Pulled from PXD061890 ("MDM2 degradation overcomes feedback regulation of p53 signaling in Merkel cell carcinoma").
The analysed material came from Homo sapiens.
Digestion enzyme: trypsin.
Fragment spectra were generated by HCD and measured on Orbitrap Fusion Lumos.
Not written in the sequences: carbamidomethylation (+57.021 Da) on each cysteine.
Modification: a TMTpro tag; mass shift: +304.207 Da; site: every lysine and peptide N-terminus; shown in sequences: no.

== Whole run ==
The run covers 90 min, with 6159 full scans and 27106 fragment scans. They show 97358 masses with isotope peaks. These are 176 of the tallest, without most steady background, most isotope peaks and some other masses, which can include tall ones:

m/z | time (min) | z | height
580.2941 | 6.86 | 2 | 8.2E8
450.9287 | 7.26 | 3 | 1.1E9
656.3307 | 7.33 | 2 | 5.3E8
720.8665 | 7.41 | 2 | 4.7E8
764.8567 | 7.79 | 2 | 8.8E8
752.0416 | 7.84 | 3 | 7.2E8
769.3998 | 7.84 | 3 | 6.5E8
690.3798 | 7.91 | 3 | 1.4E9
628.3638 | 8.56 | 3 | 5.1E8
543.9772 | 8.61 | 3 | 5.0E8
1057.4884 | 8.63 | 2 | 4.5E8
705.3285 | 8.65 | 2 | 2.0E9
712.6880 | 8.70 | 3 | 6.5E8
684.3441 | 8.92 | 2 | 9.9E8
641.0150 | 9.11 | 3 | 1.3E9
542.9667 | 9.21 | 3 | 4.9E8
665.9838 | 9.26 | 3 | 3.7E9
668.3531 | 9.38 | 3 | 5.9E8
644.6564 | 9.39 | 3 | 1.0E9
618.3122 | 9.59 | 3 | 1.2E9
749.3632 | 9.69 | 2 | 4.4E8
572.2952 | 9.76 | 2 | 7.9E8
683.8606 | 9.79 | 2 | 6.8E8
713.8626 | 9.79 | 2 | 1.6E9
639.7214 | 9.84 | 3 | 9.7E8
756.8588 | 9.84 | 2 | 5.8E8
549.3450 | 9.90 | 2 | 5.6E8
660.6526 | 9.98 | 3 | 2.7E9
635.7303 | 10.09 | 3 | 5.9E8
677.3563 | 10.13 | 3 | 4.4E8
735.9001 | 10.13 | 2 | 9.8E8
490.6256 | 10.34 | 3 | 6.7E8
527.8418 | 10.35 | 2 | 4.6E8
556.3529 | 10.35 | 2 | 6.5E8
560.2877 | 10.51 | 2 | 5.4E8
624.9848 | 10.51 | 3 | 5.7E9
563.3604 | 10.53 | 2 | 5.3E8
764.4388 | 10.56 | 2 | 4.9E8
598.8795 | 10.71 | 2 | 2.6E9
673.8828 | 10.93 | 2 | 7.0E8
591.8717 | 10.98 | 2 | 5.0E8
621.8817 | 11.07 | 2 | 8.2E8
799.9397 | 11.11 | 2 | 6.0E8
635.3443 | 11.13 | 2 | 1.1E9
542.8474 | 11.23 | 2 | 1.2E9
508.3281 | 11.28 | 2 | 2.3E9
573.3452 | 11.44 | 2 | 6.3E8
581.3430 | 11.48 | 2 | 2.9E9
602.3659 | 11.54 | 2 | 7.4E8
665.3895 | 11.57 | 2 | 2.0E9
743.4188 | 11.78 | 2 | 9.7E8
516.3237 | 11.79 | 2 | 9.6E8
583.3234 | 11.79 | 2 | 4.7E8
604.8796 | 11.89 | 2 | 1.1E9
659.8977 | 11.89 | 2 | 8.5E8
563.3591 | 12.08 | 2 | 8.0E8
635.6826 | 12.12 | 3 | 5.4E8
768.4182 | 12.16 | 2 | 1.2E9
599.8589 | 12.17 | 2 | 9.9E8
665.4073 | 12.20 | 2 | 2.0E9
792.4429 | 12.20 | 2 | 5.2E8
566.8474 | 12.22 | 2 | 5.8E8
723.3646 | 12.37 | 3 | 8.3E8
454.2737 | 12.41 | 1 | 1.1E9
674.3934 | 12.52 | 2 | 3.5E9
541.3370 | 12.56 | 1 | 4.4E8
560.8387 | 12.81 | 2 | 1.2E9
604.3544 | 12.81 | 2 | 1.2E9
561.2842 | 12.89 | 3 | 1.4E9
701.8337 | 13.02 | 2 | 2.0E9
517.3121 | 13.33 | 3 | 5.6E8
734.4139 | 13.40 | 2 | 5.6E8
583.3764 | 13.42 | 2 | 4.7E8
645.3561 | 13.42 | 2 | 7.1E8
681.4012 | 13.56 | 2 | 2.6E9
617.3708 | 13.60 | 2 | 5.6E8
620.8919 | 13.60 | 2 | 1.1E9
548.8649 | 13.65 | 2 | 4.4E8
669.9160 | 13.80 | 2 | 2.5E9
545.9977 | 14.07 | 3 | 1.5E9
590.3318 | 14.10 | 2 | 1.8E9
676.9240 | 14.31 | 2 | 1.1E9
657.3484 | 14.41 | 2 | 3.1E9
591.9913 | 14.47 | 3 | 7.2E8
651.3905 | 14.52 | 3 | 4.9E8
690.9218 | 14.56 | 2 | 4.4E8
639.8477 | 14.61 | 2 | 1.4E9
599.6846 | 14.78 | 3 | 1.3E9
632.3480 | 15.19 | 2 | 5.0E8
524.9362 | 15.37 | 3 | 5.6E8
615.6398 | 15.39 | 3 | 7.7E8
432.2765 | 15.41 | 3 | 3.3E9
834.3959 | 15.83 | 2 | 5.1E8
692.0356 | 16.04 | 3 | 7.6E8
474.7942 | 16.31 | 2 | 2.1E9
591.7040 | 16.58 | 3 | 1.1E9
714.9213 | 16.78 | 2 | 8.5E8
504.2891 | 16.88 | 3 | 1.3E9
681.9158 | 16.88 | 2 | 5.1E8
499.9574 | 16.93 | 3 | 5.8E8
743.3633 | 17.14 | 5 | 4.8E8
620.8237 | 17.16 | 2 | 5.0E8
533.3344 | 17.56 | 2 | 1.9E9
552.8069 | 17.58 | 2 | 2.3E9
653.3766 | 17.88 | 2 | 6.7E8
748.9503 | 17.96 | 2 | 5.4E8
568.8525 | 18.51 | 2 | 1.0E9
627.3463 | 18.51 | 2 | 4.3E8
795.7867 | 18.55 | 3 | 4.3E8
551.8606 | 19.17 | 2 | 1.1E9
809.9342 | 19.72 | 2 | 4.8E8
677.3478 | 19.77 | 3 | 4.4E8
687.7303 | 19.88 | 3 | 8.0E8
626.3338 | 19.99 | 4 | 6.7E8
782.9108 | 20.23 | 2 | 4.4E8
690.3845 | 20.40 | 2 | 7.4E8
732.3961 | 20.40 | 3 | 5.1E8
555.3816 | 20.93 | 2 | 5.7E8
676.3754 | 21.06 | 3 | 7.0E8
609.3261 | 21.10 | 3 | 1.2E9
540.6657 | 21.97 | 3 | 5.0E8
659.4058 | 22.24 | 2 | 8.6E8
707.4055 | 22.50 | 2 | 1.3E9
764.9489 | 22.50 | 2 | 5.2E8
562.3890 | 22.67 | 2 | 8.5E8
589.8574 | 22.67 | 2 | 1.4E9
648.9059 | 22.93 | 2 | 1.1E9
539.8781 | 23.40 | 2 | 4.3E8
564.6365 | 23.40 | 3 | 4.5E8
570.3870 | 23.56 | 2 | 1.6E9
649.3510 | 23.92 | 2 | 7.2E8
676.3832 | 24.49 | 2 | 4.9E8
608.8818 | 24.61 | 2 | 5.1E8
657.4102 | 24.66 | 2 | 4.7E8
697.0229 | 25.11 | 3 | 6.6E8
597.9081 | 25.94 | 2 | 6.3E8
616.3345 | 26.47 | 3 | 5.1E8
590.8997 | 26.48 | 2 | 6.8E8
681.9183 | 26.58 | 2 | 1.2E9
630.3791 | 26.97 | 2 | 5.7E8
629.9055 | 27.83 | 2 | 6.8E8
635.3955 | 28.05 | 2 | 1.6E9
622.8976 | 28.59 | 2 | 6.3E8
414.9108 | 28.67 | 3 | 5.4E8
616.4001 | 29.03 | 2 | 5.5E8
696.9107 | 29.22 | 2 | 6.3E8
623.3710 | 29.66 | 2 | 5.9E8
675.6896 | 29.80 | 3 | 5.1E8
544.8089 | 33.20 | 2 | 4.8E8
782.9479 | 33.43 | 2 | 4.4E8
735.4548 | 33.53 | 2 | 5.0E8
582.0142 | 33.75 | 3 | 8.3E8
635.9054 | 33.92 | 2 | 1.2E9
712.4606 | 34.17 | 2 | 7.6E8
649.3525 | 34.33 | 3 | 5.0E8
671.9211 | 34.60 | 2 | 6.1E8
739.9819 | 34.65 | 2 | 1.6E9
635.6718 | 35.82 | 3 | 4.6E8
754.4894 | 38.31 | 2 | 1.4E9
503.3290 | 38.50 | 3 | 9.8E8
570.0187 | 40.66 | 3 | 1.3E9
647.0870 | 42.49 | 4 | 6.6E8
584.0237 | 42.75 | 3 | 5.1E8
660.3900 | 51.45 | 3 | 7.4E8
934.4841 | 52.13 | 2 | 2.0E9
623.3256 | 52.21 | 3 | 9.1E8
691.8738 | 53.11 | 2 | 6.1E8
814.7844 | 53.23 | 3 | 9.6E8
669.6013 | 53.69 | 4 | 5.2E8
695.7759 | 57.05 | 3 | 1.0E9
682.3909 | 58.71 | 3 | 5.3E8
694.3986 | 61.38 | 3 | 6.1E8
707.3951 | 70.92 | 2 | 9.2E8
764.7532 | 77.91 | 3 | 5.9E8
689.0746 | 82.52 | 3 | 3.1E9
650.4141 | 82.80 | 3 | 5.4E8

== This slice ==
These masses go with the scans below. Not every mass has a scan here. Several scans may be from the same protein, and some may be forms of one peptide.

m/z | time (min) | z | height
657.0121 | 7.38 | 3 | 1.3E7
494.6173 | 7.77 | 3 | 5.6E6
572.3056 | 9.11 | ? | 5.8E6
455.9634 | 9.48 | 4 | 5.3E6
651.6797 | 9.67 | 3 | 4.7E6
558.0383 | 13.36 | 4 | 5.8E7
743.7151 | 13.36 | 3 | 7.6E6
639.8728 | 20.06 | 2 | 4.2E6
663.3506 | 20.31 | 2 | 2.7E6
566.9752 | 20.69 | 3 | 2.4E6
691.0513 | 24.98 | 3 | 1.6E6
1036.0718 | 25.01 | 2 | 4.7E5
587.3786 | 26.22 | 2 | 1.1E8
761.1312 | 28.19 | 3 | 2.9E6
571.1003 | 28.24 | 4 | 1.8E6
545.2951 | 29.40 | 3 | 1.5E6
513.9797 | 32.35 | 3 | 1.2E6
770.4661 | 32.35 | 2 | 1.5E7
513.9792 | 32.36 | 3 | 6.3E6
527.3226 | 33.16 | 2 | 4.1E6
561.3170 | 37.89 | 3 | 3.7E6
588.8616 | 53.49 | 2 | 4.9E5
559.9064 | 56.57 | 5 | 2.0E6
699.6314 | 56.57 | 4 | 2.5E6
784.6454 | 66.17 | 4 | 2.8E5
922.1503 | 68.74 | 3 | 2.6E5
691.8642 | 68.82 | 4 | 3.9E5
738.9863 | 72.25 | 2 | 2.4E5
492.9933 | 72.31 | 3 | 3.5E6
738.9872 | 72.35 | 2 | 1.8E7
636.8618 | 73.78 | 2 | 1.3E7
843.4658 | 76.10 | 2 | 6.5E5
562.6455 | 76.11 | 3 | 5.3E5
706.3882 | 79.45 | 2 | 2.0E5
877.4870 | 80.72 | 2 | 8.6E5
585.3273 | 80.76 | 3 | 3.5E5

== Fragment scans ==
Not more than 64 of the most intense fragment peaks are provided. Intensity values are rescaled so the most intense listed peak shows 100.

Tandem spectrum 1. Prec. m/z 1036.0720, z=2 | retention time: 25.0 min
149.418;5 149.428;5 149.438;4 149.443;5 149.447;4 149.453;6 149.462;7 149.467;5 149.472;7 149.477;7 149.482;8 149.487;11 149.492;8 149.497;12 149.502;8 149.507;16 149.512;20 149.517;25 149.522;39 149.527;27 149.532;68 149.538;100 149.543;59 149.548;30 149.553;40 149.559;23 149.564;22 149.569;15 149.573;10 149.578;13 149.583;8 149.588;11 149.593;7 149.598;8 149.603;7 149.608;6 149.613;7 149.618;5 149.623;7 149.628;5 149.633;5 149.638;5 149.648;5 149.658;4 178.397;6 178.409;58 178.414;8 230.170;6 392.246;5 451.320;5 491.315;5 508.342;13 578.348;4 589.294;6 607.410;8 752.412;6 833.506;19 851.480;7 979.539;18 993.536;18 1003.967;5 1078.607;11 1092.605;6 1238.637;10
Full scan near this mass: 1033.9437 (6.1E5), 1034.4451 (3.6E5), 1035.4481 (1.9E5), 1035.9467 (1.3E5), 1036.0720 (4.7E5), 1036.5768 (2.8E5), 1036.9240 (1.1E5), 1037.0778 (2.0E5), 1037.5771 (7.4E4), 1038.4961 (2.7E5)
Top hit: SVSSSVQVCPEVGK, 90%
Peak labels:
451.320 y1
508.342 y2
607.410 y3
833.506 y5
993.536 y6
1092.605 y7
392.246 b1
491.315 b2
578.348 b3
752.412 b5
851.480 b6
979.539 b7
1078.607 b8
1238.637 b9

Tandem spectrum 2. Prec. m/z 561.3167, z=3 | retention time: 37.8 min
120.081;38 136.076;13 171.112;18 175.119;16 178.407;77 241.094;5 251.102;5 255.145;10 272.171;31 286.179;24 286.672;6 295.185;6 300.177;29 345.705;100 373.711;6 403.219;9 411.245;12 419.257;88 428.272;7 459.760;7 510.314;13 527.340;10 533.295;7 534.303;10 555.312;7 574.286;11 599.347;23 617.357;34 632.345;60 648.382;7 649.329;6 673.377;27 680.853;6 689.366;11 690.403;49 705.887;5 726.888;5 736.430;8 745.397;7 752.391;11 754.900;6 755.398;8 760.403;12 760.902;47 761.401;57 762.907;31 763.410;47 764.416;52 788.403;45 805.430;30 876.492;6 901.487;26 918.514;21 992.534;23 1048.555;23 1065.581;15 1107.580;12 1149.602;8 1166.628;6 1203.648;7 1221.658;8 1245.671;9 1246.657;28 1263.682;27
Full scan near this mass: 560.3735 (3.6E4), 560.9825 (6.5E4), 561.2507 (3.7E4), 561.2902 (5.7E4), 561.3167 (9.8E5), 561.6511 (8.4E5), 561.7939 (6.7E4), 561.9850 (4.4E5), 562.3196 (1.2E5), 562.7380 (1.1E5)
Top hit: NPTFLDYVRPR, 99%
Peak labels:
175.119 y1
272.171 y2
428.272 y3
527.340 y4
690.403 y5
345.705 y5^2
805.430 y6
403.219 y6^2
918.514 y7
459.760 y7^2
1065.581 y8
533.295 y8^2
1166.628 y9
1263.682 y10
632.345 y10^2
419.257 b1
617.357 b3
992.534 b6
705.887 b9^2
255.145 y2-NH3
411.245 y3-NH3
510.314 y4-NH3
673.377 y5-NH3
788.403 y6-NH3
901.487 y7-NH3
1048.555 y8-NH3
1149.602 y9-NH3
1245.671 y10-H2O
1246.657 y10-NH3
599.347 b3-H2O
555.312 prec-H2O^3
574.286 internal PTFLD
120.081 imm. F
136.076 imm. Y

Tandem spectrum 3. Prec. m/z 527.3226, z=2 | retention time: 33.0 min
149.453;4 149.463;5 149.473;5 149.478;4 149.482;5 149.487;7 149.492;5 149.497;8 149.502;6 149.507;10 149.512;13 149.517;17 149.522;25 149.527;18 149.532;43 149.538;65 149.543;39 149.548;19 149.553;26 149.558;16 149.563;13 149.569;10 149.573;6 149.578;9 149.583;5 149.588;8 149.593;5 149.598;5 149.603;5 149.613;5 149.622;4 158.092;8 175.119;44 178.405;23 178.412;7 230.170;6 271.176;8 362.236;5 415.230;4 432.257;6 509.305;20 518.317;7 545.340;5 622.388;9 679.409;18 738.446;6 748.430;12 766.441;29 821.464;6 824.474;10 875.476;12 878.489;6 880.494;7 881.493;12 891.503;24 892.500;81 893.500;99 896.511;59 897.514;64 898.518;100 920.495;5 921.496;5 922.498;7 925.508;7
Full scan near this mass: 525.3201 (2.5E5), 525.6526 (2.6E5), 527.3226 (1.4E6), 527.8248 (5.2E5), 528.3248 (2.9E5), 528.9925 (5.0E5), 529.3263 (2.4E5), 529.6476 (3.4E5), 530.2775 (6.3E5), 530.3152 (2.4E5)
Top hit: GFLGSLR, 99%
Peak labels:
175.119 y1
432.257 y4
545.340 y5
362.236 b1
509.305 b2
622.388 b3
679.409 b4
766.441 b5
158.092 y1-NH3
271.176 y2-NH3
415.230 y4-NH3
748.430 b5-H2O
738.446 a5
518.317 prec-H2O^2

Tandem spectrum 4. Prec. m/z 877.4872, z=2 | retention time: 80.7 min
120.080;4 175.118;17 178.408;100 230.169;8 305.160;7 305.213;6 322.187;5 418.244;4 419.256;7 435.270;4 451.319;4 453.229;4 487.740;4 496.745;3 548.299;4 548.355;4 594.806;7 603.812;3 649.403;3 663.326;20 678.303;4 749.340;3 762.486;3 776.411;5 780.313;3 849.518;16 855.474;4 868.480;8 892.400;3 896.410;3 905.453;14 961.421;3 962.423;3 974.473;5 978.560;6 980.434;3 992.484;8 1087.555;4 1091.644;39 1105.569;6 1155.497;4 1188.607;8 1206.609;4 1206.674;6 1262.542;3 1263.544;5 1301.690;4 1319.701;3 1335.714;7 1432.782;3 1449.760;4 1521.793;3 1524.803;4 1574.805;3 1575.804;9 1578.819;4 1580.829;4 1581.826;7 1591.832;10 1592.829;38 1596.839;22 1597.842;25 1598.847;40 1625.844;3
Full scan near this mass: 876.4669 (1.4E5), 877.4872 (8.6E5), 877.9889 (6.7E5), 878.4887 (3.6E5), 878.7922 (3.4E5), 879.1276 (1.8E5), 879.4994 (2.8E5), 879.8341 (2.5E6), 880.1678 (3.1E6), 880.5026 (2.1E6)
Top hit: NEDLESLTIIFR, 99%
Peak labels:
175.118 y1
322.187 y2
435.270 y3
548.355 y4
649.403 y5
762.486 y6
849.518 y7
978.560 y8
1091.644 y9
1206.674 y10
1335.714 y11
419.256 b1
548.299 b2
663.326 b3
776.411 b4
905.453 b5
992.484 b6
1105.569 b7
1206.609 b8
1319.701 b9
1432.782 b10
305.160 y2-NH3
418.244 y3-NH3
974.473 b6-H2O
1087.555 b7-H2O
1188.607 b8-H2O
1301.690 b9-H2O
868.480 prec-H2O^2
120.080 imm. F
305.213 intact tag

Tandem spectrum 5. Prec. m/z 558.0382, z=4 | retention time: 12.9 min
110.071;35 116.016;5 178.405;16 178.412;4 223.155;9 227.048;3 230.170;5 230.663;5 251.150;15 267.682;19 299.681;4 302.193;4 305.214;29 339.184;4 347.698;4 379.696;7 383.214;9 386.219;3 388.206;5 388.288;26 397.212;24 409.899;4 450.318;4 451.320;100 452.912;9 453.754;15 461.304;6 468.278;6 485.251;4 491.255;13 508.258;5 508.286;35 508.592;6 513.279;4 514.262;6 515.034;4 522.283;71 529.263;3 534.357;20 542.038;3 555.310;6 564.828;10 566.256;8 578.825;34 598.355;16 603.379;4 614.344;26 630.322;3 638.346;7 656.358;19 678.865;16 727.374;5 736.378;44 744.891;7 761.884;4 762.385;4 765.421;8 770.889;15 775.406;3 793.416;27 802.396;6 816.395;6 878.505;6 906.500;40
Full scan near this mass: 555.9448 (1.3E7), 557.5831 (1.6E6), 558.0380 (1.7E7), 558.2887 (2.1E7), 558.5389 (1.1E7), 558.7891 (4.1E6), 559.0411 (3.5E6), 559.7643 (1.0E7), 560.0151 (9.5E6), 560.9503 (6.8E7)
Top hit: YSTHLHLAEDCM(+15.99)K, 99%
Peak labels:
451.320 y1
598.355 y2
299.681 y2^2
379.696 y3^2
468.278 b1
555.310 b2
656.358 b3
793.416 b4
397.212 b4^2
906.500 b5
453.754 b5^2
522.283 b6^2
578.825 b7^2
386.219 b7^3
614.344 b8^2
409.899 b8^3
678.865 b9^2
452.912 b9^3
736.378 b10^2
491.255 b10^3
816.395 b11^2
534.357 y2-CH4SO
267.682 y2-CH4SO^2
347.698 y3-CH4SO^2
638.346 b3-H2O
775.406 b4-H2O
388.206 b4-H2O^2
513.279 b6-H2O^2
727.374 b10-H2O^2
765.421 a4
878.505 a5
542.038 prec-CH4SO^4
223.155 internal HL-CO
251.150 internal HL
110.071 imm. H
305.214 intact tag

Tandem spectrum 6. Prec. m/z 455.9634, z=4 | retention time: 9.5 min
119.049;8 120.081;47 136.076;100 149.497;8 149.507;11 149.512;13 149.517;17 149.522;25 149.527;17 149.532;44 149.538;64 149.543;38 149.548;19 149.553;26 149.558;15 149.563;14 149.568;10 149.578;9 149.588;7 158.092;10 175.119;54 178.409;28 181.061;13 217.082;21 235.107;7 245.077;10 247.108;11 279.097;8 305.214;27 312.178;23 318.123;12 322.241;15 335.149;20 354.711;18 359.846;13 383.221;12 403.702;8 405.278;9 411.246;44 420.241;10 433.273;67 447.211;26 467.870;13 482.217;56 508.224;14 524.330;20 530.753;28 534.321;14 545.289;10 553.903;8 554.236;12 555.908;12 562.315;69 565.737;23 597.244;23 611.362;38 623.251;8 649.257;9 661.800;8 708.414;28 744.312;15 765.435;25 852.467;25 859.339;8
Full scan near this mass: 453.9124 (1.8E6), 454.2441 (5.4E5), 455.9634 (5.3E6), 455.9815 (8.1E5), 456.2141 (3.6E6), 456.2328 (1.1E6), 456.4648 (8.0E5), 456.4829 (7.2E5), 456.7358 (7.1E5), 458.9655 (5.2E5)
Top hit: DRDDRDFDFCR, 99%
Peak labels:
175.119 y1
335.149 y2
482.217 y3
597.244 y4
744.312 y5
859.339 y6
508.224 y7^2
565.737 y8^2
623.251 y9^2
467.870 y10^3
420.241 b1
403.702 b4^2
359.846 b6^3
447.211 b8^3
158.092 y1-NH3
318.123 y2-NH3
530.753 b6-NH3^2
661.800 b8-NH3^2
120.081 imm. F
305.214 intact tag

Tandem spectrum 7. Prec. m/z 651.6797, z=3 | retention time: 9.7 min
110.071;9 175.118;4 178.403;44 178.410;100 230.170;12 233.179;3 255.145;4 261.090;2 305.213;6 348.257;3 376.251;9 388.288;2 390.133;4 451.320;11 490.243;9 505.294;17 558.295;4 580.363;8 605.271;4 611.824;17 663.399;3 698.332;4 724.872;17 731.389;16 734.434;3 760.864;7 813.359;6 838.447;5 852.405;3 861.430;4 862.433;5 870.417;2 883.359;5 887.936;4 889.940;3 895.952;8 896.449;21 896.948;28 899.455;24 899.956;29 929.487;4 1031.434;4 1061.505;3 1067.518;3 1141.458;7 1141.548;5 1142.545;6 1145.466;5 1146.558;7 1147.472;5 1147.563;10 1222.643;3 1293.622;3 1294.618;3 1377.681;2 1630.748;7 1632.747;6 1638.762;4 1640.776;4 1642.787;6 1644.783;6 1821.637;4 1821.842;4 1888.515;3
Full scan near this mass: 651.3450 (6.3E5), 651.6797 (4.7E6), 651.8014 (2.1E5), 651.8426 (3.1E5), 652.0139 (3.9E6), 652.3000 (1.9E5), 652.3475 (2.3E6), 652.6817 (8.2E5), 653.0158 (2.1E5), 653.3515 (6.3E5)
Top hit: AEPEPMREEEK, 99%
Peak labels:
451.320 y1
580.363 y2
838.447 y4
1222.643 y7
611.824 y7^2
724.872 y9^2
376.251 b1
505.294 b2
731.389 b4
558.295 b7^2
348.257 a1
305.213 intact tag

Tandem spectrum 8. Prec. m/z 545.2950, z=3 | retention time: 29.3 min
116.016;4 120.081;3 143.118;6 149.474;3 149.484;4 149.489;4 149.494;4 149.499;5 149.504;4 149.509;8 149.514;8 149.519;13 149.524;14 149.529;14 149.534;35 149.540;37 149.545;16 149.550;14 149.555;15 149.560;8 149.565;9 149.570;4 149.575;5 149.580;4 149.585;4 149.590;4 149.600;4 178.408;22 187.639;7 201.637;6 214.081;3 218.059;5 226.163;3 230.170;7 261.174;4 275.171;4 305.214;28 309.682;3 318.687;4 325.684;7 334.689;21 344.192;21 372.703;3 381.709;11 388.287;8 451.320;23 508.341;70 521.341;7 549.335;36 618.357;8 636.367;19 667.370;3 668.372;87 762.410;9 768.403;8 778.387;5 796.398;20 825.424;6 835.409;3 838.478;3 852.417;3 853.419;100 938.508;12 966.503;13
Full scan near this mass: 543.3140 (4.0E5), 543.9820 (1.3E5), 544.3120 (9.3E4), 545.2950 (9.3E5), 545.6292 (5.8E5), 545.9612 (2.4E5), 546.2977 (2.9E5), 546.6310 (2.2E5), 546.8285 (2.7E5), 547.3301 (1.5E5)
Top hit: PFSCGICGK, 99%
Peak labels:
451.320 y1
226.163 y1^2
508.341 y2
668.372 y3
334.689 y3^2
838.478 y5
549.335 b2
636.367 b3
796.398 b4
853.419 b5
966.503 b6
618.357 b3-H2O
778.387 b4-H2O
835.409 b5-H2O
521.341 a2
768.403 a4
825.424 a5
938.508 a6
218.059 internal CG
120.081 imm. F
305.214 intact tag

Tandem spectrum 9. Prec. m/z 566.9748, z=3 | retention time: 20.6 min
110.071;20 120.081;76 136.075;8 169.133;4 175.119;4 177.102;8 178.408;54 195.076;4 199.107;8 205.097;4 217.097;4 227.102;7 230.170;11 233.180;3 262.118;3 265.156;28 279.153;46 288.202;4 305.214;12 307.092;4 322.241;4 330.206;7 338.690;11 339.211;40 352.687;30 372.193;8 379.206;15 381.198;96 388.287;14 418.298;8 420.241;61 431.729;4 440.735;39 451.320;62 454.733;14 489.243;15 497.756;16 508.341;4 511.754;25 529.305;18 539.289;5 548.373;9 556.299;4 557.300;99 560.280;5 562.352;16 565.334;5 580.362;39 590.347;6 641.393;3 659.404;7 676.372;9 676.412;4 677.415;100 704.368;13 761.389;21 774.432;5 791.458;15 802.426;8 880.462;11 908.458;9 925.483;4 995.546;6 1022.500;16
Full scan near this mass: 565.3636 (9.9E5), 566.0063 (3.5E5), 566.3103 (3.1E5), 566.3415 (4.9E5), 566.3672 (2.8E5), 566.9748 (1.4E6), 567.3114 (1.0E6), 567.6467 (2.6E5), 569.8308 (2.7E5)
Top hit: DHFGFNPEK, 99%
Peak labels:
451.320 y1
580.362 y2
677.415 y3
339.211 y3^2
791.458 y4
995.546 y6
420.241 b1
557.300 b2
279.153 b2^2
704.368 b3
352.687 b3^2
761.389 b4
381.198 b4^2
908.458 b5
454.733 b5^2
1022.500 b6
511.754 b6^2
560.280 b7^2
562.352 y2-H2O
659.404 y3-H2O
330.206 y3-H2O^2
774.432 y4-NH3
539.289 b2-H2O
372.193 b4-H2O^2
529.305 a2
676.372 a3
880.462 a5
177.102 internal FG-CO
199.107 internal PE-CO
205.097 internal FG
227.102 internal PE
262.118 internal FN
110.071 imm. H
120.081 imm. F
305.214 intact tag

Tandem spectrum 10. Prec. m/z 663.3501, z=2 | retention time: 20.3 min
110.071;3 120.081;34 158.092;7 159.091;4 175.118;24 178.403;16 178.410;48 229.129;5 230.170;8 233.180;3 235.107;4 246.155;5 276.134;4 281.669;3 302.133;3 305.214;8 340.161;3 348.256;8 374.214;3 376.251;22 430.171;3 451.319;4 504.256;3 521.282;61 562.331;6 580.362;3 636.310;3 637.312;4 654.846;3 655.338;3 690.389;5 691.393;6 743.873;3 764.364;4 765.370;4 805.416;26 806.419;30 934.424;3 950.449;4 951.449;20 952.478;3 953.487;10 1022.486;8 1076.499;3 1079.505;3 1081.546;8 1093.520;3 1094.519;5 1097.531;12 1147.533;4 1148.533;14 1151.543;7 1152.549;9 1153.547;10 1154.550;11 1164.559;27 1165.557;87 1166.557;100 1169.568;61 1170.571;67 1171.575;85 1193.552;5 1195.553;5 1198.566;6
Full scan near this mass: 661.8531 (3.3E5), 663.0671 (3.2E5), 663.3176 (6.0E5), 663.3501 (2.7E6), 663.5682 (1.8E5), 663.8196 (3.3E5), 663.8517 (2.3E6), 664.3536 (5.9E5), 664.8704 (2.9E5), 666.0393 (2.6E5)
Top hit: AWQDFQAR, 99%
Peak labels:
175.118 y1
246.155 y2
374.214 y3
521.282 y4
636.310 y5
764.364 y6
950.449 y7
376.251 b1
562.331 b2
690.389 b3
805.416 b4
952.478 b5
158.092 y1-NH3
229.129 y2-NH3
504.256 y4-NH3
348.256 a1
430.171 internal WQD
120.081 imm. F
159.091 imm. W
305.214 intact tag

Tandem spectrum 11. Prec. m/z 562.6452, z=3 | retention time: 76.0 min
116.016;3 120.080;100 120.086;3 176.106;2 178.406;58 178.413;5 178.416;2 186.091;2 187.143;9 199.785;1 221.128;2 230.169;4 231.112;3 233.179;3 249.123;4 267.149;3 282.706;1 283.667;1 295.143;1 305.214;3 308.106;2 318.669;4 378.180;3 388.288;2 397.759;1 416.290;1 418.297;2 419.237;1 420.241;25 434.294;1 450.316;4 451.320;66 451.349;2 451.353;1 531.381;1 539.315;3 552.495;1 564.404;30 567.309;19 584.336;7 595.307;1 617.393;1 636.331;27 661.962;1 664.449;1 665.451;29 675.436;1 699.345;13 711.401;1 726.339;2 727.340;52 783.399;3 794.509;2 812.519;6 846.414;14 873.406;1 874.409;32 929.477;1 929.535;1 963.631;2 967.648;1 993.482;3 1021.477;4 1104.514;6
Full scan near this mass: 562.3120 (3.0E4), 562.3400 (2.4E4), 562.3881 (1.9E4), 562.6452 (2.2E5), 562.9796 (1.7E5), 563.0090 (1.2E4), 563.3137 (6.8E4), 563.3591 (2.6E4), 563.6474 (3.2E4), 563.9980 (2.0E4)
Top hit: DFCFFTIK, 99%
Peak labels:
451.320 y1
564.404 y2
282.706 y2^2
665.451 y3
812.519 y4
420.241 b1
567.309 b2
727.340 b3
874.409 b4
1021.477 b5
434.294 y1-NH3
794.509 y4-H2O
397.759 y4-H2O^2
1104.514 b6-H2O
539.315 a2
699.345 a3
846.414 a4
993.482 a5
221.128 internal FT-CO
231.112 internal FT-H2O
249.123 internal FT
267.149 internal FF-CO
295.143 internal FF
308.106 internal FC
120.080 imm. F
305.214 intact tag

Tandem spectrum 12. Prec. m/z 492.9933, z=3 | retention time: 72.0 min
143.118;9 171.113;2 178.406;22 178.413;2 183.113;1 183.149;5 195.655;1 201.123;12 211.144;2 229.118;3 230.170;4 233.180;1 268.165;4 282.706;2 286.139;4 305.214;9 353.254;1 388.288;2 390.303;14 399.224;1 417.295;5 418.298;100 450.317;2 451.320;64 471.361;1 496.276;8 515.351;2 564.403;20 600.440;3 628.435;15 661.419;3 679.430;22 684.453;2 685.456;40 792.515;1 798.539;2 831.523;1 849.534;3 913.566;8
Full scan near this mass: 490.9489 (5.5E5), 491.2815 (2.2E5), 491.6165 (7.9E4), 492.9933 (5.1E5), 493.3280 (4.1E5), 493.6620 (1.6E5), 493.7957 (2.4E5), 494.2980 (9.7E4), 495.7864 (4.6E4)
Top hit: IPLGLDLK, 99%
Peak labels:
451.320 y1
564.403 y2
282.706 y2^2
679.430 y3
792.515 y4
849.534 y5
418.298 b1
515.351 b2
628.435 b3
685.456 b4
798.539 b5
913.566 b6
661.419 y3-H2O
831.523 y5-H2O
390.303 a1
600.440 a3
143.118 internal LG-CO
171.113 internal LG
183.149 internal PL-CO
201.123 internal LD-CO
211.144 internal PL
229.118 internal LD
268.165 internal PLG
286.139 internal GLD
399.224 internal LGLD
496.276 internal PLGLD
305.214 intact tag

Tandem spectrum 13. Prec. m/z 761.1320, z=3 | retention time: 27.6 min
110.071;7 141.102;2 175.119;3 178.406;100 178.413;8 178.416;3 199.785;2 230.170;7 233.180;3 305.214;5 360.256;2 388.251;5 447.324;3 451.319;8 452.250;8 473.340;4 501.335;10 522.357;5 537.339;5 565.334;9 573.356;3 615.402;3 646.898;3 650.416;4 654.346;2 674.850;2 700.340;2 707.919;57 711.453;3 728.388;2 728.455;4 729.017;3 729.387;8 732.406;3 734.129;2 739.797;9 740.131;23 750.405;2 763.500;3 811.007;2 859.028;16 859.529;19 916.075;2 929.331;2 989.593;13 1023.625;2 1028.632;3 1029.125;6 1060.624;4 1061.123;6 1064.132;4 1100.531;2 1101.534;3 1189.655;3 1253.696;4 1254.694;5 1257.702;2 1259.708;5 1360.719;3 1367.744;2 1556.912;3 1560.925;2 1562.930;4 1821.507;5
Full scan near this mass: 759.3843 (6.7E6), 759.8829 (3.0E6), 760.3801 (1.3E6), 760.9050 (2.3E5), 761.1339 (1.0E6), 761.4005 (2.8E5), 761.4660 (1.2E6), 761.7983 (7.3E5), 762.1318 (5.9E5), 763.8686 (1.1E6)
Top hit: M(+15.99)IPPTKPEIQAK, 99%
Peak labels:
451.319 y1
522.357 y2
650.416 y3
763.500 y4
989.593 y6
711.453 y7^2
859.028 y10^2
452.250 b1
565.334 b2
646.898 b6^2
501.335 b2-CH4SO
537.339 a2
739.797 prec-CH4SO^3
305.214 intact tag
859.529 y10^2 13C

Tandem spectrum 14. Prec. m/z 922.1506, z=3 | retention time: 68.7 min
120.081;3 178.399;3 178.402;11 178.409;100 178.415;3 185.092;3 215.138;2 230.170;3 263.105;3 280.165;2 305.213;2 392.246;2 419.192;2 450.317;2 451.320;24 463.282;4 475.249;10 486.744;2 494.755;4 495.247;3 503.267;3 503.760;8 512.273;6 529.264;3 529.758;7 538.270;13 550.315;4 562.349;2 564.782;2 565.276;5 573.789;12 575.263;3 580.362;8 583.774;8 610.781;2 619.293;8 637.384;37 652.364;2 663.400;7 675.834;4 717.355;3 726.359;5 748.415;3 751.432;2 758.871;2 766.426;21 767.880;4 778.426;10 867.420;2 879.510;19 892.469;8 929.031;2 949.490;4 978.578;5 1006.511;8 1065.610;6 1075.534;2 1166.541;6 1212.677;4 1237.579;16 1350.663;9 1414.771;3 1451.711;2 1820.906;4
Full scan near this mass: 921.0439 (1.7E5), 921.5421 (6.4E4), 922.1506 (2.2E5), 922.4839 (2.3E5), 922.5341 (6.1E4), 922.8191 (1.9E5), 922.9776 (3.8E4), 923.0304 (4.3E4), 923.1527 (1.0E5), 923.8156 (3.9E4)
Top hit: SASLDNGGCALTTFSVLEGEK, 99%
Peak labels:
451.320 y1
580.362 y2
637.384 y3
766.426 y4
879.510 y5
978.578 y6
1065.610 y7
1212.677 y8
1414.771 y10
392.246 b1
463.282 b2
550.315 b3
663.400 b4
778.426 b5
892.469 b6
949.490 b7
1006.511 b8
1166.541 b9
1237.579 b10
1350.663 b11
1451.711 b12
562.349 y2-H2O
748.415 y4-H2O
215.138 internal LT
120.081 imm. F
305.213 intact tag

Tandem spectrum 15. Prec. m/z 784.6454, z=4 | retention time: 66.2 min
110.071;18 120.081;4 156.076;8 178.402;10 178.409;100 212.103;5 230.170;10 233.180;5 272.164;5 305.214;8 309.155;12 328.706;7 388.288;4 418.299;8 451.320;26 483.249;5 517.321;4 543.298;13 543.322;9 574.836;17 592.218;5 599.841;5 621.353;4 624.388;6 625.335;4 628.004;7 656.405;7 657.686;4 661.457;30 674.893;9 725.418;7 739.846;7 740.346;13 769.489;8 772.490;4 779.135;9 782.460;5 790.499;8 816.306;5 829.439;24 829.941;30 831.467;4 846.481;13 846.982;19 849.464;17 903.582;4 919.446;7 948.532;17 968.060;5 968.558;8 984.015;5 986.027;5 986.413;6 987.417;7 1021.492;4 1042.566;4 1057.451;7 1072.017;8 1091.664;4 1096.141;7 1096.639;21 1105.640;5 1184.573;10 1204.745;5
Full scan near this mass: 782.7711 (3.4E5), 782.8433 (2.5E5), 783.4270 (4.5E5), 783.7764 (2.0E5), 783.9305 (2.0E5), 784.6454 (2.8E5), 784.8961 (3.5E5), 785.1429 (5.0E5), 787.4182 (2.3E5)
Top hit: SSAALDVHIGSLSDPPNIAGLSHFCEH, 90%
Peak labels:
156.076 y1
592.218 y4
816.306 y6
986.413 y8
1057.451 y9
739.846 y13^2
621.353 b4
849.464 b6
948.532 b7
543.298 b8^2
599.841 b9^2
829.439 b14^2
309.155 internal PPN
110.071 imm. H
120.081 imm. F
305.214 intact tag
829.941 b14^2 13C
987.417 y8 13C

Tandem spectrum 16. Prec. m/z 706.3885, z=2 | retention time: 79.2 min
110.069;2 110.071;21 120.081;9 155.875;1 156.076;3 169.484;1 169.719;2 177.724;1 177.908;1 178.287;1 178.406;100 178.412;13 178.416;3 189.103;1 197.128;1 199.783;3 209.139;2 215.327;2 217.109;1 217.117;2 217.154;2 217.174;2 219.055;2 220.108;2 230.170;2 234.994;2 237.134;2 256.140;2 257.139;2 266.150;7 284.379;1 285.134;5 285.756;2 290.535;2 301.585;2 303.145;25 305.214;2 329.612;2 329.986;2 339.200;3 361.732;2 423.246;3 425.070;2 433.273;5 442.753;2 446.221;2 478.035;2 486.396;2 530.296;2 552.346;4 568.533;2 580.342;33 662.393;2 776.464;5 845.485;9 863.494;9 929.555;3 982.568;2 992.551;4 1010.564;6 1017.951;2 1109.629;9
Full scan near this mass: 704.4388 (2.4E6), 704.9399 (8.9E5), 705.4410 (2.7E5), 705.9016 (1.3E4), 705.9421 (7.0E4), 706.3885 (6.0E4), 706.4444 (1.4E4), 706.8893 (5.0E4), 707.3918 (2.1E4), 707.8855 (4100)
Top hit: GAFPVSFVHF, 99%
Peak labels:
303.145 y2
433.273 b2
580.342 b3
776.464 b5
863.494 b6
1010.564 b7
1109.629 b8
285.134 y2-H2O
845.485 b6-H2O
992.551 b7-H2O
552.346 a3
982.568 a7
530.296 internal PVSFV
110.071 imm. H
120.081 imm. F
305.214 intact tag

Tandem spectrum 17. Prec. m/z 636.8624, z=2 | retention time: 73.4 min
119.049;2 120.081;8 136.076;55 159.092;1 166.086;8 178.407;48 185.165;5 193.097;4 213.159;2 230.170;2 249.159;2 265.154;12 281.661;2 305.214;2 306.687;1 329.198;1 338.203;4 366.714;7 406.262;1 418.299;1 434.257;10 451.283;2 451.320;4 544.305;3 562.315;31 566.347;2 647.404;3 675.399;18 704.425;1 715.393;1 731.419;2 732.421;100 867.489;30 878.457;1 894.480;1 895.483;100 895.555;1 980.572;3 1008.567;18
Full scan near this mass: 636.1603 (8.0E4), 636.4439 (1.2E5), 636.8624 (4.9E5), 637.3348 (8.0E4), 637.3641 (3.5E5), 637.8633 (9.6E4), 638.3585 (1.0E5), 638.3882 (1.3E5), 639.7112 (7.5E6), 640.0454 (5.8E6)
Top hit: EQLGYIVF, 99%
Peak labels:
166.086 y1
265.154 y2
434.257 b1
562.315 b2
675.399 b3
732.421 b4
895.483 b5
1008.567 b6
544.305 b2-H2O
715.393 b4-NH3
878.457 b5-NH3
406.262 a1
647.404 a3
704.425 a4
867.489 a5
980.572 a6
185.165 internal IV-CO
213.159 internal IV
120.081 imm. F
136.076 imm. Y
305.214 intact tag

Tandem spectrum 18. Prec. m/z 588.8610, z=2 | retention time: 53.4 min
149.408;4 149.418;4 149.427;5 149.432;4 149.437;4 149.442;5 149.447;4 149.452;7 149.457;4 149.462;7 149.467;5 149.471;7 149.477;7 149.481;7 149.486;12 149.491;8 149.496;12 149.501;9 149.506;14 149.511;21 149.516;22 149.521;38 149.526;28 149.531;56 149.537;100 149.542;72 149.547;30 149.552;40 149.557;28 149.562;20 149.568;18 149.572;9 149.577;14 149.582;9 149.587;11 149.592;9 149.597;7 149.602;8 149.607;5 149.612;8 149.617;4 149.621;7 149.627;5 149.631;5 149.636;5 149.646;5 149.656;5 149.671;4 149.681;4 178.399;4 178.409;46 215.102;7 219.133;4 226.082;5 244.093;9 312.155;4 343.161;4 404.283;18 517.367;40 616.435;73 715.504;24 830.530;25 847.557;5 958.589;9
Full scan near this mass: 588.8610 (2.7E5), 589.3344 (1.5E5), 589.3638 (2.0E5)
Top hit: VLVVDQLS, 98%
Peak labels:
219.133 y2
404.283 b1
517.367 b2
616.435 b3
715.504 b4
830.530 b5
958.589 b6

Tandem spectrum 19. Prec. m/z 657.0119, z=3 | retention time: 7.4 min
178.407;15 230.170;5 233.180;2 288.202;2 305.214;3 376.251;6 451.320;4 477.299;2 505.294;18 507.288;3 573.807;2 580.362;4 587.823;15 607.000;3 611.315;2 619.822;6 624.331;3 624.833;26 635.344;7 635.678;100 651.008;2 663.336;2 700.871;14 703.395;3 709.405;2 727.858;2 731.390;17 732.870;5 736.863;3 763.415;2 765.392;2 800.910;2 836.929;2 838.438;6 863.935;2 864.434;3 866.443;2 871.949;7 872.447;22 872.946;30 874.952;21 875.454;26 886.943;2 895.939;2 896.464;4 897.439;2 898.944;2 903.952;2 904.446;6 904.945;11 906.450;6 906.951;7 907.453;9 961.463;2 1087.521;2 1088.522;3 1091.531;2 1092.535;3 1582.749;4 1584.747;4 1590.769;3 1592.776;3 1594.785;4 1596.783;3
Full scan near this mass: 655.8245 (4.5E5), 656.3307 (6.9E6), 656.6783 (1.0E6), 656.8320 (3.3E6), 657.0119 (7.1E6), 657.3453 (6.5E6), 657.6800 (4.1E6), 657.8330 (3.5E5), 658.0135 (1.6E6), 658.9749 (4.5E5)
Against scan 7, the neutral mass is about 16.00 Da heavier. The peaks in common include scan 7's b1, b2, b4, y1 and y2. Shifted by that mass, divided by the ion's charge: that scan's y7^2 to 619.822, y9^2 to 732.870.
Top hit: AEPEPM(+15.99)REEEK, 90%
Peak labels:
451.320 y1
580.362 y2
709.405 y3
619.822 y7^2
732.870 y9^2
376.251 b1
505.294 b2
731.390 b4
587.823 y7-CH4SO^2
700.871 y9-CH4SO^2
477.299 a2
703.395 a4
635.678 prec-CH4SO^3
651.008 prec-H2O^3
305.214 intact tag

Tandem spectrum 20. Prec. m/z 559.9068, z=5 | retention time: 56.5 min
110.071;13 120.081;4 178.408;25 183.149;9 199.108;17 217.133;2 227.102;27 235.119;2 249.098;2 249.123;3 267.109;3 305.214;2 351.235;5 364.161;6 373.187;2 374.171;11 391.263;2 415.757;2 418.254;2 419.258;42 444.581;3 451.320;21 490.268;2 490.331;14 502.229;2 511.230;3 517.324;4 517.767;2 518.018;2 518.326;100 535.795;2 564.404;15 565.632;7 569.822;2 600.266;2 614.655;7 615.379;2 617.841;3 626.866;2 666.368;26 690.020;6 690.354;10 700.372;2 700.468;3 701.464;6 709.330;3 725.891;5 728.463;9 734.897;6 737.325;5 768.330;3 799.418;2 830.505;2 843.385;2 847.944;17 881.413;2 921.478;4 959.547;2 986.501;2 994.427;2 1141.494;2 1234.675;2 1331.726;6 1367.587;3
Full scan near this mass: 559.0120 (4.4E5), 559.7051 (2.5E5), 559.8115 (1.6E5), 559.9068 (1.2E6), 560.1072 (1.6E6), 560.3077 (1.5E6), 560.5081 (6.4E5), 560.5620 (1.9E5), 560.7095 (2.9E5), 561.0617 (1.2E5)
Top hit: NVPLPEFPEHPFQEEHLK, 99%
Peak labels:
451.320 y1
564.404 y2
701.464 y3
351.235 y3^2
830.505 y4
415.757 y4^2
959.547 y5
1234.675 y7
617.841 y7^2
1331.726 y8
666.368 y8^2
444.581 y8^3
734.897 y9^2
490.268 y9^3
799.418 y10^2
847.944 y11^2
565.632 y11^3
921.478 y12^2
614.655 y12^3
690.020 y14^3
419.258 b1
518.326 b2
615.379 b3
728.463 b4
535.795 y6-NH3^2
725.891 y9-H2O^2
391.263 a1
490.331 a2
700.468 a4
199.108 internal PE-CO
227.102 internal PE
235.119 internal HP
249.098 internal EH-H2O
267.109 internal EH
364.161 internal PEH
373.187 internal PFQ
374.171 internal PEF
502.229 internal PFQE
511.230 internal FPEH
600.266 internal PEFPE
737.325 internal PEFPEH
768.330 internal PFQEEH
110.071 imm. H
120.081 imm. F
305.214 intact tag
690.354 y14^3 13C

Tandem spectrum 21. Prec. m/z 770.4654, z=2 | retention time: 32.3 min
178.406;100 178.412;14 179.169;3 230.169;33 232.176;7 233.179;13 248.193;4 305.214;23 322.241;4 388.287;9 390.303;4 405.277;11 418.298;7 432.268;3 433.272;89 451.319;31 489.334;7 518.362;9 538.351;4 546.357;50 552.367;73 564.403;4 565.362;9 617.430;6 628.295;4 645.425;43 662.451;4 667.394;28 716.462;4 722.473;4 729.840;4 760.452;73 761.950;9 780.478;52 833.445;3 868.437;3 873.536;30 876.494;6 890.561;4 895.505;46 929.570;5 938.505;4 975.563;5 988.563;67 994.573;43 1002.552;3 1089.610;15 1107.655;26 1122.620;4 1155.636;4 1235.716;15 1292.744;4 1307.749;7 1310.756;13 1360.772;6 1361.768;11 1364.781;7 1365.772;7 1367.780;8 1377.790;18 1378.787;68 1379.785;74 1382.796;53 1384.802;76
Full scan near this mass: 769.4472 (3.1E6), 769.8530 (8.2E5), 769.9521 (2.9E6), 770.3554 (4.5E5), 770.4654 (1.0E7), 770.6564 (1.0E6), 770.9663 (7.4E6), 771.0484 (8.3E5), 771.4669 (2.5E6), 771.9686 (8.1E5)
Top hit: QIVDLDTK, 99%
Peak labels:
451.319 y1
552.367 y2
667.394 y3
780.478 y4
895.505 y5
994.573 y6
1107.655 y7
433.272 b1
546.357 b2
645.425 b3
760.452 b4
873.536 b5
988.563 b6
1089.610 b7
405.277 a1
518.362 a2
617.430 a3
761.950 prec-NH3^2
305.214 intact tag

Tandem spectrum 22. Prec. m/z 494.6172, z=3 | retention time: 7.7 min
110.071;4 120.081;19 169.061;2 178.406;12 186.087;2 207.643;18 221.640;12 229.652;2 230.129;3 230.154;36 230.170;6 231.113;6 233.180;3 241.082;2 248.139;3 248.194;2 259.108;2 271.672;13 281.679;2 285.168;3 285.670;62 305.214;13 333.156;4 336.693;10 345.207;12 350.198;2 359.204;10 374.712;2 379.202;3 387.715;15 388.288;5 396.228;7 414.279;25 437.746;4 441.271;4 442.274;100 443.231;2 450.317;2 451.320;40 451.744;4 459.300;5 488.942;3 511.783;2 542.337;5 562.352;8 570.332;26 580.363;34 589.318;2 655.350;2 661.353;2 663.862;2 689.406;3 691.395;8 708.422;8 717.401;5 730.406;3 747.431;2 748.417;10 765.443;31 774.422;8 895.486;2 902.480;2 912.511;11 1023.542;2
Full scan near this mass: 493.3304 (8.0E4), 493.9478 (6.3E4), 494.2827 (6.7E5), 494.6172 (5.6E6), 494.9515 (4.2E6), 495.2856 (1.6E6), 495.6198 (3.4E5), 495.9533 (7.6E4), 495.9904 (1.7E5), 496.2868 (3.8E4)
Top hit: HQFGQEK, 99%
Peak labels:
451.320 y1
580.363 y2
708.422 y3
765.443 y4
912.511 y5
442.274 b1
221.640 b1^2
570.332 b2
285.670 b2^2
717.401 b3
359.204 b3^2
774.422 b4
387.715 b4^2
902.480 b5
451.744 b5^2
562.352 y2-H2O
281.679 y2-H2O^2
691.395 y3-NH3
747.431 y4-H2O
748.417 y4-NH3
374.712 y4-NH3^2
895.486 y5-NH3
1023.542 y6-NH3
511.783 y6-H2O^2
350.198 b3-H2O^2
379.202 b4-NH3^2
443.231 b5-NH3^2
414.279 a1
542.337 a2
689.406 a3
488.942 prec-NH3^3
186.087 internal GQ
333.156 internal QFG
110.071 imm. H
120.081 imm. F
305.214 intact tag

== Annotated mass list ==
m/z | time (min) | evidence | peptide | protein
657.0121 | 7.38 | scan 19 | AEPEPM(+15.99)REEEK | SUGP2
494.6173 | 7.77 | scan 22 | HQFGQEK | SCAF8
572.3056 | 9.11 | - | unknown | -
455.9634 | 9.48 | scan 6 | DRDDRDFDFCR | SCAF8
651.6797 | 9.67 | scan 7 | AEPEPMREEEK | SUGP2
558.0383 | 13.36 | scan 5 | YSTHLHLAEDCM(+15.99)K | STXBP1
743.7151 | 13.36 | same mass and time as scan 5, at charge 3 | YSTHLHLAEDCM(+15.99)K | STXBP1
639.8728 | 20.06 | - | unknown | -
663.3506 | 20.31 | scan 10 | AWQDFQAR | RASEF
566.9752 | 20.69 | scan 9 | DHFGFNPEK | SCAF8
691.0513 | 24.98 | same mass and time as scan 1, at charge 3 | SVSSSVQVCPEVGK | RPAP2
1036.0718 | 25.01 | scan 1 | SVSSSVQVCPEVGK | RPAP2
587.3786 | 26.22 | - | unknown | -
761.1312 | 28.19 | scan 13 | M(+15.99)IPPTKPEIQAK | SUGP2
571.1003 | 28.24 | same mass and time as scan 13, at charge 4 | M(+15.99)IPPTKPEIQAK | SUGP2
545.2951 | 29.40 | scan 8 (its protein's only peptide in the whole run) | PFSCGICGK | ZNF768 (rests on one peptide)
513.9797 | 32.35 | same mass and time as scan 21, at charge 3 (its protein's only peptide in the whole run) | QIVDLDTK | PDRG1 (rests on one peptide)
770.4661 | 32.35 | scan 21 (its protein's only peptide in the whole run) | QIVDLDTK | PDRG1 (rests on one peptide)
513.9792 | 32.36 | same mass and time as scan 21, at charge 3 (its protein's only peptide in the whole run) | QIVDLDTK | PDRG1 (rests on one peptide)
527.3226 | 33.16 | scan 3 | GFLGSLR | RASEF
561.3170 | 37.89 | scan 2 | NPTFLDYVRPR | SOAT1
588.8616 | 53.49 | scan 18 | VLVVDQLS | STXBP1
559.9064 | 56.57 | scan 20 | NVPLPEFPEHPFQEEHLK | IDE
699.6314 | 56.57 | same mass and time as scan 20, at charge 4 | NVPLPEFPEHPFQEEHLK | IDE
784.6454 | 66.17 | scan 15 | SSAALDVHIGSLSDPPNIAGLSHFCEH | IDE
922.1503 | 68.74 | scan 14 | SASLDNGGCALTTFSVLEGEK | SOAT1
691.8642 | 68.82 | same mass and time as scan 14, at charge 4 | SASLDNGGCALTTFSVLEGEK | SOAT1
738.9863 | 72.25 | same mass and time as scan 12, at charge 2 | IPLGLDLK | SUGP2
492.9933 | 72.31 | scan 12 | IPLGLDLK | SUGP2
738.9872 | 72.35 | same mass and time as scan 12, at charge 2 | IPLGLDLK | SUGP2
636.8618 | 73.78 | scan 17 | EQLGYIVF | IDE
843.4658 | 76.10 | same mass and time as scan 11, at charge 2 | DFCFFTIK | SUGP2
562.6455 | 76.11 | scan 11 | DFCFFTIK | SUGP2
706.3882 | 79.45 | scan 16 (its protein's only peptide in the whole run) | GAFPVSFVHF | ASAP2 (rests on one peptide)
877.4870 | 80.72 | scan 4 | NEDLESLTIIFR | RPAP2
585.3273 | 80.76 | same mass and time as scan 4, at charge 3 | NEDLESLTIIFR | RPAP2

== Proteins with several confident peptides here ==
- Scans 1 and 4: 2 peptides of Putative RNA polymerase II subunit B1 CTD phosphatase RPAP2 (RPAP2, Q8IXW5). These scans cover residues 350-363 and 595-606 of its 612 residues.
- Scans 2 and 14: 2 peptides of Sterol O-acyltransferase 1 (SOAT1, P35610). These scans cover residues 84-104 and 532-542 of its 550 residues.
- Scans 3 and 10: 2 peptides of Ras and EF-hand domain-containing protein (RASEF, Q8IZ41). These scans cover residues 70-76 and 127-134 of its 740 residues.
- Scans 5 and 18: 2 peptides of Syntaxin-binding protein 1 (STXBP1, P61764). These scans cover residues 30-37 and 344-356 of its 594 residues.
- Scans 6, 9 and 22: 3 peptides of SR-related and CTD-associated factor 8 (SCAF8, Q9UPN6). These scans cover residues 75-81, 1083-1091 and 1161-1171 of its 1271 residues.
- Scans 7, 11, 12, 13 and 19: 4 peptides of SURP and G-patch domain-containing protein 2 (SUGP2, Q8IX01). These scans cover residues 298-305, 379-386 and 547-569 of its 1082 residues.
- Scans 15, 17 and 20: 3 peptides of Insulin-degrading enzyme (IDE, P14735). These scans cover residues 86-112, 282-299 and 827-834 of its 1019 residues.